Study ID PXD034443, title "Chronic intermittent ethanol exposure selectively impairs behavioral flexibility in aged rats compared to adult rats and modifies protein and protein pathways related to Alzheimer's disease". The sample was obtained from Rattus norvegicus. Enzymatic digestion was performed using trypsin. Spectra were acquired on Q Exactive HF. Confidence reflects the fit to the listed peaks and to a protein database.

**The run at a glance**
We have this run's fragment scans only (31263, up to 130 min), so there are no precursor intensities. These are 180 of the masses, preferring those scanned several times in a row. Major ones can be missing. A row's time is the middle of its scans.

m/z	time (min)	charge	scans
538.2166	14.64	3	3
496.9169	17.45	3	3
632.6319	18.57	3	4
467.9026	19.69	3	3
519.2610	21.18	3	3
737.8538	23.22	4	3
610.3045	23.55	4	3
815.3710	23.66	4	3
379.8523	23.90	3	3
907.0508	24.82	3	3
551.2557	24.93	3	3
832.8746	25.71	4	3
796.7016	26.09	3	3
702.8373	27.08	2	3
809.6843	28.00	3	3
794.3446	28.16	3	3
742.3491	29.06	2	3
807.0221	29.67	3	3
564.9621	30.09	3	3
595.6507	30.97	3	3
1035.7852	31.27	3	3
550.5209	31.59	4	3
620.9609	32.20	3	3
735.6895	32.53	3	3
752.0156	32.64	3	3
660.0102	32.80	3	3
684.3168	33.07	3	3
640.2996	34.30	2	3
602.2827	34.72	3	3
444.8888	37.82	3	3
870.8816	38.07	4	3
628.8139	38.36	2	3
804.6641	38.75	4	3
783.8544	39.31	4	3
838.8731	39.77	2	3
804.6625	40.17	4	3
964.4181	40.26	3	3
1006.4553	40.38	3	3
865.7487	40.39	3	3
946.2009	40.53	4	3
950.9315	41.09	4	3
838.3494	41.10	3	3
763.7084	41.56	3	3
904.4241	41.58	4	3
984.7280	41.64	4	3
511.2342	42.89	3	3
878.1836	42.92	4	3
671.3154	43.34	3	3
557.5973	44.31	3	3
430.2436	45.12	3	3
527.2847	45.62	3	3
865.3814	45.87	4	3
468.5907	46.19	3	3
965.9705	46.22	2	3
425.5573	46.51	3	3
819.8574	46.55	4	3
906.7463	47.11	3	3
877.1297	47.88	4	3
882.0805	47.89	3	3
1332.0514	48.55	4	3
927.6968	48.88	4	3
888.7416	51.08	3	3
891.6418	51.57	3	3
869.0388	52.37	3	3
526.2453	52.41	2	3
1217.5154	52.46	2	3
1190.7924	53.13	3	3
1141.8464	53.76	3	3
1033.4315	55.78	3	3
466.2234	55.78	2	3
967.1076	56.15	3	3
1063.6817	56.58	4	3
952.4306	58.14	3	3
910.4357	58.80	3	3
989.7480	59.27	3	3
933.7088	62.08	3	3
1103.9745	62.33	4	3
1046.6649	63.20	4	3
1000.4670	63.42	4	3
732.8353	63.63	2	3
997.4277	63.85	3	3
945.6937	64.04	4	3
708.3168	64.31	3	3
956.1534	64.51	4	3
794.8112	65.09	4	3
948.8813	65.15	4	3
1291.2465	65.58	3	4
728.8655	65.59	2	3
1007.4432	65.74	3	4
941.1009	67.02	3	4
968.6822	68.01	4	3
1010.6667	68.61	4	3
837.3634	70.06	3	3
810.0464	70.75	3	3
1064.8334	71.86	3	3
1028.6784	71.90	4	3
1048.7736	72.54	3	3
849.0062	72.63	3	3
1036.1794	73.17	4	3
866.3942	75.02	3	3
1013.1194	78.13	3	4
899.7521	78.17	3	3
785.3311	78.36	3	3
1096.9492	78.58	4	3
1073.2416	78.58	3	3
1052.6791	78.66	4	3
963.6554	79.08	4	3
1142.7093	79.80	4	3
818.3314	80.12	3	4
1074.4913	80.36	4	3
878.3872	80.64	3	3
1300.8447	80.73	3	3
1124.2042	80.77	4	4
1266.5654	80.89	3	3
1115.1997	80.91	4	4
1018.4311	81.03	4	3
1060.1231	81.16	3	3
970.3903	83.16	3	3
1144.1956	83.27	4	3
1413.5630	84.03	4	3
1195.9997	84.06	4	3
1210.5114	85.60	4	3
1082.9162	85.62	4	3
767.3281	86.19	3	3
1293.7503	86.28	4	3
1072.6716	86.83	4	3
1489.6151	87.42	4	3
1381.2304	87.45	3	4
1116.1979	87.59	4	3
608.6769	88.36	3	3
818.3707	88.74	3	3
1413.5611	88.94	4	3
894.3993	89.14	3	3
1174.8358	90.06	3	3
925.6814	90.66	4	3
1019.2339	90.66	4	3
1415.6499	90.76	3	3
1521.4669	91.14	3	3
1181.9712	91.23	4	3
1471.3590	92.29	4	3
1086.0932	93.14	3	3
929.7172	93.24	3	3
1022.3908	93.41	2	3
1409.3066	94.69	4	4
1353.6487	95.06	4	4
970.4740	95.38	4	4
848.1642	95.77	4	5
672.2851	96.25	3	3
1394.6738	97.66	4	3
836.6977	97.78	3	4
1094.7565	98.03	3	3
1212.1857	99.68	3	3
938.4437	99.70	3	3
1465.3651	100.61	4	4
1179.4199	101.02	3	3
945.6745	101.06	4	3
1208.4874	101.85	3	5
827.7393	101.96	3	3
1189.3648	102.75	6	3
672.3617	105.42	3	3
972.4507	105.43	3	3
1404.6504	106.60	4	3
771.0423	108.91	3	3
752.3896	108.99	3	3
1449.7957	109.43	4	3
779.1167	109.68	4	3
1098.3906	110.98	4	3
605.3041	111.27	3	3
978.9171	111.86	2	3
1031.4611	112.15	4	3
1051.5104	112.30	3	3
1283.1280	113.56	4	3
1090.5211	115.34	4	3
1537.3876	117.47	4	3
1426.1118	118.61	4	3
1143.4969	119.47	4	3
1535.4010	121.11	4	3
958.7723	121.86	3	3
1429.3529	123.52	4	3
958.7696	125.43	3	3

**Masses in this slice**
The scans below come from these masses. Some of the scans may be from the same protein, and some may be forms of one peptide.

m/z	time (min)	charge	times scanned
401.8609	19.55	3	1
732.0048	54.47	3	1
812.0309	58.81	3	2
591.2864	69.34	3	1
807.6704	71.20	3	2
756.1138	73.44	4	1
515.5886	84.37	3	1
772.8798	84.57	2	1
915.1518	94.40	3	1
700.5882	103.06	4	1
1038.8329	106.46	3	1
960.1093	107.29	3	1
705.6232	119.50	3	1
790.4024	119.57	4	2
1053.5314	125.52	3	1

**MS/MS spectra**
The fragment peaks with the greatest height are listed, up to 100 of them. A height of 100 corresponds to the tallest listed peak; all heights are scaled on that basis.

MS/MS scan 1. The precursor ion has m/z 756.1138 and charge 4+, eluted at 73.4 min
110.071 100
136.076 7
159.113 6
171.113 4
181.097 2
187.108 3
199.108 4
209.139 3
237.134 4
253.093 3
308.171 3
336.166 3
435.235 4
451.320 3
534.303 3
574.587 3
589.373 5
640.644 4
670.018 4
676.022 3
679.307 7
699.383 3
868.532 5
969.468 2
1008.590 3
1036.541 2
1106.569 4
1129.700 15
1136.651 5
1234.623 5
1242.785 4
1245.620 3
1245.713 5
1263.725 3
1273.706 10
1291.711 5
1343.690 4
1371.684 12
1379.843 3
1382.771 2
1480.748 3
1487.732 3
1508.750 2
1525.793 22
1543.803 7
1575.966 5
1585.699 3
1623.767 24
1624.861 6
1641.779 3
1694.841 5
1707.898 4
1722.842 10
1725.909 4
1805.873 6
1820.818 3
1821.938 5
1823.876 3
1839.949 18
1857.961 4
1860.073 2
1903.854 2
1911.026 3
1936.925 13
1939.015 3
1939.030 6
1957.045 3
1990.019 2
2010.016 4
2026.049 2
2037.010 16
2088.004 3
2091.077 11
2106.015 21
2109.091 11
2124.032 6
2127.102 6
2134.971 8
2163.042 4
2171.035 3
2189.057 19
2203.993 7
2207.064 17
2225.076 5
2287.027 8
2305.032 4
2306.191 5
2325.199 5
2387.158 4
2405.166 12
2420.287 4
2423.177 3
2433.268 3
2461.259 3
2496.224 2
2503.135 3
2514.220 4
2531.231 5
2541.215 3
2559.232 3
Annotation: nothing assigned
First choice: unknown

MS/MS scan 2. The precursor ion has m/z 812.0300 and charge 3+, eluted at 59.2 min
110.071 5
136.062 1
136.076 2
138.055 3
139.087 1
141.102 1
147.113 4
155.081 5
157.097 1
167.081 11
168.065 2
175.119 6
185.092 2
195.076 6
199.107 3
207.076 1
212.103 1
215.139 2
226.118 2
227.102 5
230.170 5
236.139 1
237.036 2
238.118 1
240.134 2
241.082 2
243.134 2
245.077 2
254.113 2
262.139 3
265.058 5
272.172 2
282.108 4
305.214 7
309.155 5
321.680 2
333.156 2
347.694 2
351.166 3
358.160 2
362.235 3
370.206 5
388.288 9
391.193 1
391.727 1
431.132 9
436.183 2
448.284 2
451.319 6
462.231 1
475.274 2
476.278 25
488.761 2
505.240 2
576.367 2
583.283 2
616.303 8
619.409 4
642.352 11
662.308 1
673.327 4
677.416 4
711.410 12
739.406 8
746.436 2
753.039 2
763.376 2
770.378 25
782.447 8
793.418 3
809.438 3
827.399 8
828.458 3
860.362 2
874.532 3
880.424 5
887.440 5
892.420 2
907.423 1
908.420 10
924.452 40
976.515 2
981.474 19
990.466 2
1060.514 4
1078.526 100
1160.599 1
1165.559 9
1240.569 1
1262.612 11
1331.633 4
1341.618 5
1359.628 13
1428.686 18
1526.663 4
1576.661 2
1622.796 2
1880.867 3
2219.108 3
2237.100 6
Annotation:
175.119,y(1)
391.193,y(3)
462.231,y(4)
616.303,y(6)
673.327,y(7)
770.378,y(8)
827.399,y(9)
924.452,y(10)
981.474,y(11)
1078.526,y(12)
1165.559,y(13)
583.283,y(13)²⁺
1262.612,y(14)
1526.663,y(16)
362.235,b(1)
476.278,b(2)
908.420,b(6)
907.423,y(10)-NH3
1060.514,y(12)-H2O
1331.633,y(15)-H3PO4
1428.686,y(16)-H3PO4
642.352,b(4)-H3PO4
739.406,b(5)-H3PO4
448.284,a(2)
880.424,a(6)
155.081,int. PG
157.097,int. PS-CO
167.081,int. PS-H2O
185.092,int. PS
212.103,int. NP
226.118,int. PGA
265.058,int. PS(ph)
309.155,int. PGPG
305.214,whole tag
First choice: (tmtpro)-GNPS(ph)PAPS(ph)PSPGPGPGPGASER (99%)
From: Solute carrier family 7 (Cationic amino acid transporter, y+ system), member 10, isoform CRA_a (Slc7a10, A6JAA4)

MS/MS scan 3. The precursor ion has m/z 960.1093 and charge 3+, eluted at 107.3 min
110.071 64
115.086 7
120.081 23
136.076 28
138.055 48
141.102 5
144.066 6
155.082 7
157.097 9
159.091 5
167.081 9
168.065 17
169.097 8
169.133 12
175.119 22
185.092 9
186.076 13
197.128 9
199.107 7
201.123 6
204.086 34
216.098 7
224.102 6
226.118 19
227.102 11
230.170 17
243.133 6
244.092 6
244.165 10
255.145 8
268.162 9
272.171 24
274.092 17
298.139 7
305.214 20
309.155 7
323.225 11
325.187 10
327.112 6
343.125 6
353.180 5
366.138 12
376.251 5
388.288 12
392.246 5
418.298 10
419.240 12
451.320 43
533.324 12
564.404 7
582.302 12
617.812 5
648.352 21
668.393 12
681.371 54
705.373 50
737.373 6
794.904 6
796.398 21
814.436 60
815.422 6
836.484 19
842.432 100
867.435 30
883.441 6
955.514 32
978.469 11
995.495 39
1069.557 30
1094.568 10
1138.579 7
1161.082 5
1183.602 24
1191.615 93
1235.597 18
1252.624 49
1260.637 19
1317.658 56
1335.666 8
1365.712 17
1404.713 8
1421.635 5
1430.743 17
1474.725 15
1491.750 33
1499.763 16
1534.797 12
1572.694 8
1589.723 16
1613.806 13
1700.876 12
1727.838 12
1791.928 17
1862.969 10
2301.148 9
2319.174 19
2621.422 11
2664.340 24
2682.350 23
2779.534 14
Annotation:
175.119,y(1)
272.171,y(2)
419.240,y(3)
582.302,y(4)
681.371,y(5)
796.398,y(6)
867.435,y(7)
995.495,y(8)
1094.568,y(9)
1191.615,y(10)
418.298,b(1)
533.324,b(2)
648.352,b(3)
705.373,b(4)
842.432,b(5)
955.514,b(6)
1069.557,b(7)
1183.602,b(8)
255.145,y(2)-NH3
978.469,y(8)-NH3
1260.637,y(11)-H3PO4
1317.658,y(12)-H3PO4
1430.743,y(13)-H3PO4
1252.624,b(9)-H3PO4
1365.712,b(10)-H3PO4
1589.723,b(12)-H3PO4
814.436,a(5)
169.133,int. PV-CO
197.128,int. PV
325.187,int. PVQ
110.071,immonium H
120.081,immonium F
136.076,immonium Y
305.214,whole tag
First choice: (tmtpro)-LDDGHLNNS(ph)LGS(ph)PVQADVYFPR (99%)
From: Galectin (Lgalsl, B4F7A3)

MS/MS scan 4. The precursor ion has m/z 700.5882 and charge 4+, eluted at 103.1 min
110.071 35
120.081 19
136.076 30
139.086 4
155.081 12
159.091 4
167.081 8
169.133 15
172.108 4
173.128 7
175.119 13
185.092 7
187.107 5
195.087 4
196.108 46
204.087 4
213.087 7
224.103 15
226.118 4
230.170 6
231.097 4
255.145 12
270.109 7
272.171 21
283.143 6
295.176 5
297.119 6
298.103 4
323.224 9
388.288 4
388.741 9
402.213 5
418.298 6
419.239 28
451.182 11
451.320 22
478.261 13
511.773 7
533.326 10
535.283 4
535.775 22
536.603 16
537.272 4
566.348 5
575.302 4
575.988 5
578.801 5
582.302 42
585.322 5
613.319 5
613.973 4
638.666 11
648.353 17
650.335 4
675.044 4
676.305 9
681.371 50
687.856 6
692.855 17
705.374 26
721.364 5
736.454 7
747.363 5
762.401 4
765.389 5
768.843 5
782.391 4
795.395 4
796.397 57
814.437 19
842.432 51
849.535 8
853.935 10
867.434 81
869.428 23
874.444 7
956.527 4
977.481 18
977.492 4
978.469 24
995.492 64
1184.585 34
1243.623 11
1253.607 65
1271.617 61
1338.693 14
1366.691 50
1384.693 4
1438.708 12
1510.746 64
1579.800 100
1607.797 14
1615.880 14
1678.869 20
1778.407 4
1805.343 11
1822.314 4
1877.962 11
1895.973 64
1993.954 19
Relative to scan 3, the neutral mass is about 78.98 Da lighter. Recurring here: that scan's y(1), y(2), y(3), y(4), y(5), y(6), y(7) and y(8).
Annotation:
175.119,y(1)
272.171,y(2)
419.239,y(3)
582.302,y(4)
681.371,y(5)
796.397,y(6)
867.434,y(7)
995.492,y(8)
418.298,b(1)
533.326,b(2)
648.353,b(3)
705.374,b(4)
842.432,b(5)
478.261,b(6)²⁺
535.775,b(7)²⁺
1184.585,b(8)
255.145,y(2)-NH3
402.213,y(3)-NH3
283.143,y(4)-NH3²⁺
977.481,y(8)-H2O
978.469,y(8)-NH3
1253.607,b(9)-H3PO4
1366.691,b(10)-H3PO4
1510.746,b(12)-H3PO4
1607.797,b(13)-H3PO4
853.935,b(14)-H3PO4²⁺
814.437,a(5)
167.081,int. SP-H2O
185.092,int. SP
195.087,int. GH
110.071,immonium H
120.081,immonium F
136.076,immonium Y
First choice: (tmtpro)-LDDGHLN(deam)NS(ph)LGSPVQADVYFPR (55%) / (tmtpro)-LDDGHLNN(deam)S(ph)LGSPVQADVYFPR (35%)
From: Galectin (Lgalsl, B4F7A3)

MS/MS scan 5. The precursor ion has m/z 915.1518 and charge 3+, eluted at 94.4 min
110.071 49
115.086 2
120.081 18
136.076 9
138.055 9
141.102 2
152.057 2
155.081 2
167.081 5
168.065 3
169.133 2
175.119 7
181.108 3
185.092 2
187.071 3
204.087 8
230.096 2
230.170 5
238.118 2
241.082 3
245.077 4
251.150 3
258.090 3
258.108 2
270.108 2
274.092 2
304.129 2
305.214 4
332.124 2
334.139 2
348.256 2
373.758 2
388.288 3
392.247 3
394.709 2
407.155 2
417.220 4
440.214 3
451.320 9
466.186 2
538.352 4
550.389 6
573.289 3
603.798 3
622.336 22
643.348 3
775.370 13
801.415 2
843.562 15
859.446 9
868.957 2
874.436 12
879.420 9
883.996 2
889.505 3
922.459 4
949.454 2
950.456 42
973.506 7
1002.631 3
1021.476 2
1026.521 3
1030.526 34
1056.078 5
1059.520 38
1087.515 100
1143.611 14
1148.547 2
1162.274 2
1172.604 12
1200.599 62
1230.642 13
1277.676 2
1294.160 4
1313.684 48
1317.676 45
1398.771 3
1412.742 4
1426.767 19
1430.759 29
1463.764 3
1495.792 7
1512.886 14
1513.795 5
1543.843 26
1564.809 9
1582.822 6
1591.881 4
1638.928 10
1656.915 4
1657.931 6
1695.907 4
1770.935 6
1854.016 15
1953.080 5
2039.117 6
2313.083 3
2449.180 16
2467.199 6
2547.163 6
Annotation:
175.119,y(1)
417.220,y(3)
775.370,y(7)
874.436,y(8)
973.506,y(9)
1030.526,y(10)
1143.611,y(11)
1230.642,y(12)
1317.676,y(13)
1430.759,y(14)
1543.843,y(15)
1656.915,y(16)
392.247,b(1)
622.336,b(3)
879.420,b(5)
950.456,b(6)
1087.515,b(7)
1200.599,b(8)
1313.684,b(9)
1426.767,b(10)
1513.795,b(11)
1770.935,b(14)
1412.742,y(14)-H2O
1638.928,y(16)-H2O
1495.792,b(11)-H2O
1582.822,b(12)-H2O
1695.907,b(13)-H2O
922.459,a(6)
1059.520,a(7)
1172.604,a(8)
1398.771,a(10)
230.096,int. PC(cam)-CO
251.150,int. HL
258.090,int. PC(cam)
258.108,int. EQ
466.186,int. PC(cam)AH
110.071,immonium H
305.214,whole tag
1657.931,y(16) 13C
First choice: (tmtpro)-STEPC(cam)AHLLISSIGVVGTAEQNR (99%)
From: D-dopachrome decarboxylase (Ddt, P80254)

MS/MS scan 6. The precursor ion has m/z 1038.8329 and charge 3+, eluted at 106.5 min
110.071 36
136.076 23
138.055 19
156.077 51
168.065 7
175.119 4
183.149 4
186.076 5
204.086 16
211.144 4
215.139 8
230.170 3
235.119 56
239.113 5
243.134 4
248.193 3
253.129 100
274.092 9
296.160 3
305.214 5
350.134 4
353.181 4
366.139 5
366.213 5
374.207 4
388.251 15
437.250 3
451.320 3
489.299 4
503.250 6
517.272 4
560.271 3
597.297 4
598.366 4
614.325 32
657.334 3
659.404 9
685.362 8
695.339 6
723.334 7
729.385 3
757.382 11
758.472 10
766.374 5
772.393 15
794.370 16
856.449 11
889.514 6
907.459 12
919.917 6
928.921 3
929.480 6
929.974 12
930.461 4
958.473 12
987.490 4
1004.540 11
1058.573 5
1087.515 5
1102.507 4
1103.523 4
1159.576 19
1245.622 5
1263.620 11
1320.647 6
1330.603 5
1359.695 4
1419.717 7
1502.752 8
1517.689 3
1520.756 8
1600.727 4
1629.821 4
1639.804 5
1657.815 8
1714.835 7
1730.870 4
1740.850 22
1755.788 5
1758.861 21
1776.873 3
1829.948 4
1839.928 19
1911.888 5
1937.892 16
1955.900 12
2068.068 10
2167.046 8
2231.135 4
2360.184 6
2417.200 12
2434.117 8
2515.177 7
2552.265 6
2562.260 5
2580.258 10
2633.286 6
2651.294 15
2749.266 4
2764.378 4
Annotation:
156.077,y(1)
253.129,y(2)
366.213,y(3)
437.250,y(4)
657.334,y(6)
1159.576,y(10)
1359.695,y(12)
757.382,b(4)
856.449,b(5)
987.490,b(6)
1102.507,b(7)
1517.689,b(12)
1755.788,b(14)
928.921,b(15)²⁺
1955.900,b(16)
2515.177,b(21)
2749.266,b(23)
235.119,y(2)-H2O
489.299,b(2)-H3PO4
659.404,b(4)-H3PO4
758.472,b(5)-H3PO4
889.514,b(6)-H3PO4
1004.540,b(7)-H3PO4
1263.620,b(10)-H3PO4
1320.647,b(11)-H3PO4
1419.717,b(12)-H3PO4
1520.756,b(13)-H3PO4
1600.727,b(13)-H2O
1657.815,b(14)-H3PO4
1758.861,b(15)-H3PO4
919.917,b(15)-H2O²⁺
1937.892,b(16)-H2O
2068.068,b(18)-H3PO4
2231.135,b(19)-H3PO4
2360.184,b(20)-H3PO4
2417.200,b(21)-H3PO4
2580.258,b(22)-H3PO4
1330.603,b(22)-H2O²⁺
2651.294,b(23)-H3PO4
2764.378,b(24)-H3PO4
729.385,a(4)
183.149,int. PI-CO
211.144,int. PI
239.113,int. TH
350.134,int. YEG
374.207,int. PIY
503.250,int. PIYE
560.271,int. PIYEG
723.334,int. PIYEGY
110.071,immonium H
136.076,immonium Y
305.214,whole tag
First choice: (tmtpro)-T(ph)TGIVMDSGDGVTHTVPIYEGYALPH (90%) / (tmtpro)-TT(ph)GIVMDSGDGVTHTVPIYEGYALPH (10%)
Same sequence; the site is what is uncertain.
From: Actin, cytoplasmic 1 (Actb, P60711) (or a close relative)

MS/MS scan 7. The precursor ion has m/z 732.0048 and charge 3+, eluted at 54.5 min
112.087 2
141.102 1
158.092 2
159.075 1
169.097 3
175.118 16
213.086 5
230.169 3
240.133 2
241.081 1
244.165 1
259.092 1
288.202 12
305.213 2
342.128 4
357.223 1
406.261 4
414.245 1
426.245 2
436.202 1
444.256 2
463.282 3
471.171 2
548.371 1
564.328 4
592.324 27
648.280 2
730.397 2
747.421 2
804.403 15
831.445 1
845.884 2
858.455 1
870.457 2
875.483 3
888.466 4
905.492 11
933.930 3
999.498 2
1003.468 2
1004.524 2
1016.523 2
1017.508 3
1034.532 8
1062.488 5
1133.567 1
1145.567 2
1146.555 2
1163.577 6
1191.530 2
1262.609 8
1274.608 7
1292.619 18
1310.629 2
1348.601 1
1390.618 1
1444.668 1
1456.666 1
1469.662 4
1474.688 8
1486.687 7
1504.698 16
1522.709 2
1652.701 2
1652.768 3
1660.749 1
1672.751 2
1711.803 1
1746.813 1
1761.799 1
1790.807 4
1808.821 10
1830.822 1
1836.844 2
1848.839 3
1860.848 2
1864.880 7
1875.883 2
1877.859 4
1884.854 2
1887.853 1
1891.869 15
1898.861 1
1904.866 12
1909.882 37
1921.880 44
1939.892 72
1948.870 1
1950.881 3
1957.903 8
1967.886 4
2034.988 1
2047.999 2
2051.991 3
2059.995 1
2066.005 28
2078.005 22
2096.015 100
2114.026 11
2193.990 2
Annotation:
175.118,y(1)
288.202,y(2)
1003.468,y(8)
406.261,b(1)
463.282,b(2)
592.324,b(3)
804.403,b(5)
1062.488,b(7)
1191.530,b(8)
1652.768,b(12)
158.092,y(1)-NH3
357.223,y(3)-H3PO4
444.256,y(4)-H3PO4
747.421,y(6)-H3PO4
905.492,y(8)-H3PO4
1034.532,y(9)-H3PO4
1163.577,y(10)-H3PO4
1292.619,y(11)-H3PO4
1504.698,y(13)-H3PO4
845.884,y(15)-H3PO4²⁺
1808.821,b(14)-H3PO4
564.328,a(3)
2193.990,precursor
342.128,int. EPD
471.171,int. EPDE
112.087,immonium R-NH3
305.213,whole tag
First choice: (tmtpro)-TGEPDEEEGTFRSS(ph)IR (85%) / (tmtpro)-TGEPDEEEGTFRS(ph)SIR (10%)
Same sequence; the site is what is uncertain.
From: Phospholemman (Fxyd1, O08589)

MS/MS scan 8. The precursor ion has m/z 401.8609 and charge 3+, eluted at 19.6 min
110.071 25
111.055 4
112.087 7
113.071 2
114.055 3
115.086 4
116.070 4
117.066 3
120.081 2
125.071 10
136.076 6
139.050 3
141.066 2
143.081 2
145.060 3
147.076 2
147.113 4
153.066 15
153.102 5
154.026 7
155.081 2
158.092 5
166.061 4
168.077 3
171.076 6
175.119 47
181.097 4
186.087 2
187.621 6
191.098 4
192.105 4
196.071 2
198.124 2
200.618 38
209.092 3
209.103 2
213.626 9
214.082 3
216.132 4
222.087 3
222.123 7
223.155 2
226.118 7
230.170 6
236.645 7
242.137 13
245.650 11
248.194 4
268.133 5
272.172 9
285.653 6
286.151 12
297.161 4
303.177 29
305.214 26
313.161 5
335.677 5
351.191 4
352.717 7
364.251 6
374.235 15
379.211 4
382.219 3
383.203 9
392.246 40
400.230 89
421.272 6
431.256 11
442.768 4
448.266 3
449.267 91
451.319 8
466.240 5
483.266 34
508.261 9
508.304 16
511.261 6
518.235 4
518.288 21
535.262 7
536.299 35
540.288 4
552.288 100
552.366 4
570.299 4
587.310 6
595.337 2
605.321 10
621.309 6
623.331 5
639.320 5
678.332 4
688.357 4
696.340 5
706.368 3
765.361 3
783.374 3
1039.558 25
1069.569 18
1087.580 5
Annotation:
175.119,y(1)
303.177,y(2)
400.230,y(3)
200.618,y(3)²⁺
392.246,b(1)
449.267,b(2)
536.299,b(3)
623.331,b(4)
158.092,y(1)-NH3
286.151,y(2)-NH3
382.219,y(3)-H2O
383.203,y(3)-NH3
192.105,y(3)-NH3²⁺
483.266,y(4)-H3PO4
242.137,y(4)-H3PO4²⁺
570.299,y(5)-H3PO4
285.653,y(5)-H3PO4²⁺
431.256,b(2)-H2O
518.288,b(3)-H2O
605.321,b(4)-H2O
706.368,b(5)-H3PO4
364.251,a(1)
421.272,a(2)
508.304,a(3)
595.337,a(4)
117.066,int. GS-CO
145.060,int. GS
198.124,int. PQ-CO
226.118,int. PQ
112.087,immonium R-NH3
305.214,whole tag
First choice: (tmtpro)-SGSST(ph)PQR (99%)
From: 5'-AMP-activated protein kinase catalytic subunit alpha-2 (Prkaa2, Q09137)

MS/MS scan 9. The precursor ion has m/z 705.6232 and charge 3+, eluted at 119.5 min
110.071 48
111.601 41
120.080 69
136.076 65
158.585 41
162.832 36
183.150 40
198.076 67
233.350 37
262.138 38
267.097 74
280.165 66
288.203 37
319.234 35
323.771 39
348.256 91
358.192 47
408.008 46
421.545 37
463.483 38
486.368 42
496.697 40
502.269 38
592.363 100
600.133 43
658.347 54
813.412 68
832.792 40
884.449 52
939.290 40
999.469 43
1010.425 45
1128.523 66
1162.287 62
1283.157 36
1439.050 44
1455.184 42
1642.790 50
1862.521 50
Annotation:
288.203,y(2)
1010.425,b(5)
136.076,immonium Y
First choice: (tmtpro)-SY(ph)PDYM(ox)YGS(ph)PGELR (25%) / (tmtpro)-SY(ph)PDYM(ox)Y(ph)GSPGELR (15%) / (tmtpro)-SYPDY(ph)M(ox)YGS(ph)PGELR (10%)
Same sequence; the site is what is uncertain.
From: Homeobox protein (Hoxc9, D4A0V9), if the peptide is right

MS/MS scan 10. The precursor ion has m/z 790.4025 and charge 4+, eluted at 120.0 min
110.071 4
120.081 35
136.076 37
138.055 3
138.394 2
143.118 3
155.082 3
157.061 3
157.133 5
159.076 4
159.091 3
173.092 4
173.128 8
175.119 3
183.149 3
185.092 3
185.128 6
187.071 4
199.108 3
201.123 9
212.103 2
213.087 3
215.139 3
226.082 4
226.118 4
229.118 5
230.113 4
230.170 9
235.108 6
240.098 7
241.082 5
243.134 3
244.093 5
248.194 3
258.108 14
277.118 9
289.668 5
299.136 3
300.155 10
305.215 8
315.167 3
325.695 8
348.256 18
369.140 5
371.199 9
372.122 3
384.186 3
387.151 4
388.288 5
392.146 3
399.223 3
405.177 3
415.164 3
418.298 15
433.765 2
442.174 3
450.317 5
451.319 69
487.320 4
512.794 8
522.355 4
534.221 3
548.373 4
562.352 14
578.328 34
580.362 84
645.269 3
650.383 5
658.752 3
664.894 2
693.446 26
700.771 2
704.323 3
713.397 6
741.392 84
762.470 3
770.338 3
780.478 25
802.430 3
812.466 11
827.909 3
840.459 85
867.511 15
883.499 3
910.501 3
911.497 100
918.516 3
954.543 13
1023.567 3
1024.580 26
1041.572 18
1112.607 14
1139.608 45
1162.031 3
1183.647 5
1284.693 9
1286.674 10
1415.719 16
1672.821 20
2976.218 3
Annotation:
451.319,y(1)
580.362,y(2)
693.446,y(3)
780.478,y(4)
867.511,y(5)
954.543,y(6)
1041.572,y(7)
1112.607,y(8)
1183.647,y(9)
1284.693,y(10)
418.298,b(1)
578.328,b(2)
741.392,b(3)
840.459,b(4)
911.497,b(5)
1024.580,b(6)
1139.608,b(7)
1286.674,b(8)
1415.719,b(9)
1672.821,b(11)
562.352,y(2)-H2O
762.470,y(4)-H2O
1023.567,y(7)-H2O
713.397,a(3)
812.466,a(4)
883.499,a(5)
155.082,int. AT-H2O
157.133,int. AL-CO
159.076,int. AS
173.092,int. AT
173.128,int. SL-CO
185.128,int. AL
201.123,int. SL
212.103,int. AAS-H2O
215.139,int. LE-CO
229.118,int. LD
230.113,int. AAS
240.098,int. EQ-H2O
243.134,int. LE
258.108,int. EQ
277.118,int. FE
300.155,int. ALD
315.167,int. ATAA
369.140,int. EQE-H2O
387.151,int. EQE
392.146,int. DFE
399.223,int. VALD
405.177,int. FEQ
534.221,int. FEQE
120.081,immonium F
136.076,immonium Y
305.215,whole tag
First choice: (tmtpro)-LC(cam)YVALDFEQEMATAASSSSLEK(tmtpro) (99%)
From: Actin, cytoplasmic 1 (Actb, P60711) (or a close relative)

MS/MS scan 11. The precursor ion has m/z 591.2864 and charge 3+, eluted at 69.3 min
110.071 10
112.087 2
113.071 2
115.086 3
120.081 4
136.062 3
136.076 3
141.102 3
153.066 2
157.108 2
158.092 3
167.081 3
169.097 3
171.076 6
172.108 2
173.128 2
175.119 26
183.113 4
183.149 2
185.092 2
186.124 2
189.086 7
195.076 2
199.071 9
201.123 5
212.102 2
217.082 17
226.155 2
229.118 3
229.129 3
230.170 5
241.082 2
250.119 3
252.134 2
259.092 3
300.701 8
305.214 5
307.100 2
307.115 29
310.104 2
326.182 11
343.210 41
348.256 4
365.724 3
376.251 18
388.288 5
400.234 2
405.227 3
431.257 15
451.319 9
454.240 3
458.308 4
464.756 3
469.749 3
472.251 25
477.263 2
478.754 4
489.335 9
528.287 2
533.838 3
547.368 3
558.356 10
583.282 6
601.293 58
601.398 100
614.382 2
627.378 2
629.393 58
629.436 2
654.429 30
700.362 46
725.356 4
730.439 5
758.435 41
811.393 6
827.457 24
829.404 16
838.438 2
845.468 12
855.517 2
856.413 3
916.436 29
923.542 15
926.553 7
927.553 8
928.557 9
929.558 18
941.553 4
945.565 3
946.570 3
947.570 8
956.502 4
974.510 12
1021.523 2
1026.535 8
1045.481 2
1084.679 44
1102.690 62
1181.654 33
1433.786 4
Annotation:
175.119,y(1)
343.210,y(3)
172.108,y(3)²⁺
472.251,y(4)
601.293,y(5)
700.362,y(6)
829.404,y(7)
916.436,y(8)
1045.481,y(9)
376.251,b(1)
489.335,b(2)
856.413,b(5)
157.108,y(1)-H2O
158.092,y(1)-NH3
229.129,y(2)-NH3
326.182,y(3)-NH3
454.240,y(4)-H2O
583.282,y(5)-H2O
811.393,y(7)-H2O
558.356,b(3)-H3PO4
629.393,b(4)-H3PO4
758.435,b(5)-H3PO4
845.468,b(6)-H3PO4
974.510,b(7)-H3PO4
348.256,a(1)
141.102,int. PA-CO
169.097,int. PA
189.086,int. ES-CO
199.071,int. ES-H2O
201.123,int. EV-CO
217.082,int. ES
229.118,int. EV
241.082,int. EE-H2O
259.092,int. EE
112.087,immonium R-NH3
305.214,whole tag
First choice: (tmtpro)-ALS(ph)AESEVEEPAR (99%)
From: Zinc finger protein 513 (Znf513, Q5FWU5)

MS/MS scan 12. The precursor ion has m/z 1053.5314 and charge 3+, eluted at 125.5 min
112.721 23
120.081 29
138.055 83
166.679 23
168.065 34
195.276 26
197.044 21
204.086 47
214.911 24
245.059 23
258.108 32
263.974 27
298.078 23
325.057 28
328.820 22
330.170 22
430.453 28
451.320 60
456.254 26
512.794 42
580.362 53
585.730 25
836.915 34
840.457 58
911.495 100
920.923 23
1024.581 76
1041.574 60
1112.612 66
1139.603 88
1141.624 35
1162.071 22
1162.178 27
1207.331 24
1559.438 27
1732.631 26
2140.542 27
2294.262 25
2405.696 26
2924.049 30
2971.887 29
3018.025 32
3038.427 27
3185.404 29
The same neutral mass as scan 10, in a different charge state, but 6 min later. Shared peaks include that scan's b(4), b(5), b(6), b(7), y(1), y(2), y(7) and y(8).
Annotation:
451.320,y(1)
580.362,y(2)
1041.574,y(7)
1112.612,y(8)
840.457,b(4)
911.495,b(5)
1024.581,b(6)
1139.603,b(7)
120.081,immonium F
First choice: (tmtpro)-LC(cam)YVALDFEQEMATAASSSSLEK(tmtpro) (90%)
From: Actin, cytoplasmic 1 (Actb, P60711) (or a close relative)

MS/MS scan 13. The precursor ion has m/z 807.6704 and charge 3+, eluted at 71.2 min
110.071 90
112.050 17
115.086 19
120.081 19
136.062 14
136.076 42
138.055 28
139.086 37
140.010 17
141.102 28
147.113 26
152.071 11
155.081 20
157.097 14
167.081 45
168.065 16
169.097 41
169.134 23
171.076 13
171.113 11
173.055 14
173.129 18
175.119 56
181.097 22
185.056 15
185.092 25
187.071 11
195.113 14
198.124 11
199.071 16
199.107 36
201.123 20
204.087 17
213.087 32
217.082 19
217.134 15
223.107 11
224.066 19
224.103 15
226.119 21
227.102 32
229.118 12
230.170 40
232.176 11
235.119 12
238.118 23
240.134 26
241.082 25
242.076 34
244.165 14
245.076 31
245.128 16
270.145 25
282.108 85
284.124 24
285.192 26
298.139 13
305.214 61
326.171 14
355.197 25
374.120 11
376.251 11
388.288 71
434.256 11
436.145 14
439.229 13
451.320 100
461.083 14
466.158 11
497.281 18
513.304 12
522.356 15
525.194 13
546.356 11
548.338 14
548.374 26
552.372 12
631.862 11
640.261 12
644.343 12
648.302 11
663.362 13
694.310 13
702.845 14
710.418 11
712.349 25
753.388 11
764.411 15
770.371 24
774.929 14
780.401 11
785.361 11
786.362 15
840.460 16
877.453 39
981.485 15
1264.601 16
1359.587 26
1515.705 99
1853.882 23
Annotation: nothing assigned
First choice: unassigned

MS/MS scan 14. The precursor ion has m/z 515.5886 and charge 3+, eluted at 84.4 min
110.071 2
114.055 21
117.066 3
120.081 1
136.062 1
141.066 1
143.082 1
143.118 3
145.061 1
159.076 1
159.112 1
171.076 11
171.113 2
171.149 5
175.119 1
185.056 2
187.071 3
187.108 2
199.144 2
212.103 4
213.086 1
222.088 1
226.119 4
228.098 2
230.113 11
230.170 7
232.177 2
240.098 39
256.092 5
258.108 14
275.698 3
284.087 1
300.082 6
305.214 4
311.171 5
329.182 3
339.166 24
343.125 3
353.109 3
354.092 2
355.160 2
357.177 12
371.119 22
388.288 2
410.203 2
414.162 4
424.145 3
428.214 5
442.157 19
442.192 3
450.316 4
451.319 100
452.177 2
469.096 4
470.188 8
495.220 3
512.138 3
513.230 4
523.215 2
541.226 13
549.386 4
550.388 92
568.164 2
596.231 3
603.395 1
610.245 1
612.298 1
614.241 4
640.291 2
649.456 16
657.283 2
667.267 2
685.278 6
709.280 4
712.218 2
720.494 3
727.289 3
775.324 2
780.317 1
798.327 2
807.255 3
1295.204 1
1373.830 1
Annotation:
451.319,y(1)
550.388,y(2)
275.698,y(2)²⁺
649.456,y(3)
720.494,y(4)
114.055,b(1)
171.076,b(2)
258.108,b(3)
357.177,b(4)
428.214,b(5)
240.098,b(3)-H2O
339.166,b(4)-H2O
410.203,b(5)-H2O
727.289,b(8)-H3PO4
807.255,b(8)-H2O
798.327,b(9)-H3PO4
143.082,a(2)
230.113,a(3)
329.182,a(4)
117.066,int. GS-CO
143.118,int. VA-CO
145.061,int. GS
159.076,int. AD-CO
159.112,int. SV-CO
171.113,int. VA
171.149,int. VV-CO
187.071,int. AD
187.108,int. SV
199.144,int. VV
469.096,int. ADS(ph)D
305.214,whole tag
First choice: (ac)-AGSVADS(ph)DAVVK(tmtpro) (99%)
From: Galectin (Lgalsl, B4F7A3)

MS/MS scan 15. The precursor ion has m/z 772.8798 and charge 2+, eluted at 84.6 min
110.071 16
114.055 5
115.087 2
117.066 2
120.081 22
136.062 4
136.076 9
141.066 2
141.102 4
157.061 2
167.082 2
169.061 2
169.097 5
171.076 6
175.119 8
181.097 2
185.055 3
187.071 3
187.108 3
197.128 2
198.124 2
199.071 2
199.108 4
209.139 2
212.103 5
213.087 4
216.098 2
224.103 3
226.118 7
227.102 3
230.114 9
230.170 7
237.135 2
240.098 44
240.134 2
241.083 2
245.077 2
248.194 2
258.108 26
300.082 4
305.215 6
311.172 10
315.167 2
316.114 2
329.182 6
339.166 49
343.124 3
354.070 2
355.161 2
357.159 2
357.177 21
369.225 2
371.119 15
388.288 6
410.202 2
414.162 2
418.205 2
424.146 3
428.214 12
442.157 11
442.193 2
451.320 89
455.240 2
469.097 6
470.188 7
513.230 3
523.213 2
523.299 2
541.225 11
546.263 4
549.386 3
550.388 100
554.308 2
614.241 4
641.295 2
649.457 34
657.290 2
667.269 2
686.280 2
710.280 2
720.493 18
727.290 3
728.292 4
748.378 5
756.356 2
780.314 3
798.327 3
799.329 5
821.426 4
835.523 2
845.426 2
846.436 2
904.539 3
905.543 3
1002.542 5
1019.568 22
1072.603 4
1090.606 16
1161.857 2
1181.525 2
The same neutral mass as scan 14, at another charge and at about the same time. Shared peaks include scan 14's b(2), b(3), b(4), b(5), y(1), y(2), y(3) and y(4).
Annotation:
451.320,y(1)
550.388,y(2)
649.457,y(3)
720.493,y(4)
835.523,y(5)
114.055,b(1)
171.076,b(2)
258.108,b(3)
357.177,b(4)
428.214,b(5)
904.539,y(6)-H3PO4
1019.568,y(7)-H3PO4
1090.606,y(8)-H3PO4
240.098,b(3)-H2O
339.166,b(4)-H2O
410.202,b(5)-H2O
727.290,b(8)-H3PO4
798.327,b(9)-H3PO4
230.114,a(3)
329.182,a(4)
169.097,int. SV-H2O
187.071,int. AD
187.108,int. SV
315.167,int. GSVA
354.070,int. ADS(ph)
469.097,int. ADS(ph)D
305.215,whole tag
905.543,y(6)-H3PO4 13C
First choice: (ac)-AGSVADS(ph)DAVVK(tmtpro) (99%)
From: Galectin (Lgalsl, B4F7A3)

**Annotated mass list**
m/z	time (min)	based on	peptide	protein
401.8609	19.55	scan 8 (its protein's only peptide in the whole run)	(tmtpro)-SGSST(ph)PQR	Prkaa2 (rests on one peptide)
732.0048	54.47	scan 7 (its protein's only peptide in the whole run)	(tmtpro)-TGEPDEEEGTFRSS(ph)IR (site uncertain)	Fxyd1 (rests on one peptide)
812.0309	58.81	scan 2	(tmtpro)-GNPS(ph)PAPS(ph)PSPGPGPGPGASER	Slc7a10
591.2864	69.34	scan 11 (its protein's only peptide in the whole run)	(tmtpro)-ALS(ph)AESEVEEPAR	Znf513 (rests on one peptide)
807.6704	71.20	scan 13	unlabelled	-
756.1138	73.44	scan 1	unlabelled	-
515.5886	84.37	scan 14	(ac)-AGSVADS(ph)DAVVK(tmtpro)	Lgalsl
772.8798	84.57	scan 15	(ac)-AGSVADS(ph)DAVVK(tmtpro)	Lgalsl
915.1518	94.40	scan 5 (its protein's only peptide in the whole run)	(tmtpro)-STEPC(cam)AHLLISSIGVVGTAEQNR	Ddt (rests on one peptide)
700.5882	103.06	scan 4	(tmtpro)-LDDGHLN(deam)NS(ph)LGSPVQADVYFPR (uncertain)	Lgalsl
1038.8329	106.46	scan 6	(tmtpro)-T(ph)TGIVMDSGDGVTHTVPIYEGYALPH (site uncertain)	Actb (or a close relative)
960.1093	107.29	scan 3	(tmtpro)-LDDGHLNNS(ph)LGS(ph)PVQADVYFPR	Lgalsl
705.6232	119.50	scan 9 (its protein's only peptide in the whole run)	(tmtpro)-SY(ph)PDYM(ox)YGS(ph)PGELR (only a guess)	Hoxc9, if the peptide is right (rests on one peptide)
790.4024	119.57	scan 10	(tmtpro)-LC(cam)YVALDFEQEMATAASSSSLEK(tmtpro)	Actb (or a close relative)
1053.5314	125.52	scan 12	(tmtpro)-LC(cam)YVALDFEQEMATAASSSSLEK(tmtpro)	Actb (or a close relative)

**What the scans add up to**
- Scans 3, 4, 14 and 15: 2 peptides of Galectin (Lgalsl, B4F7A3). These scans cover residues 174-207 of its 344 residues.
- Scans 6, 10 and 12: 2 peptides of Actin, cytoplasmic 1 (Actb, P60711). These scans cover residues 148-173 and 216-238 of its 375 residues. Each could also come from a close relative.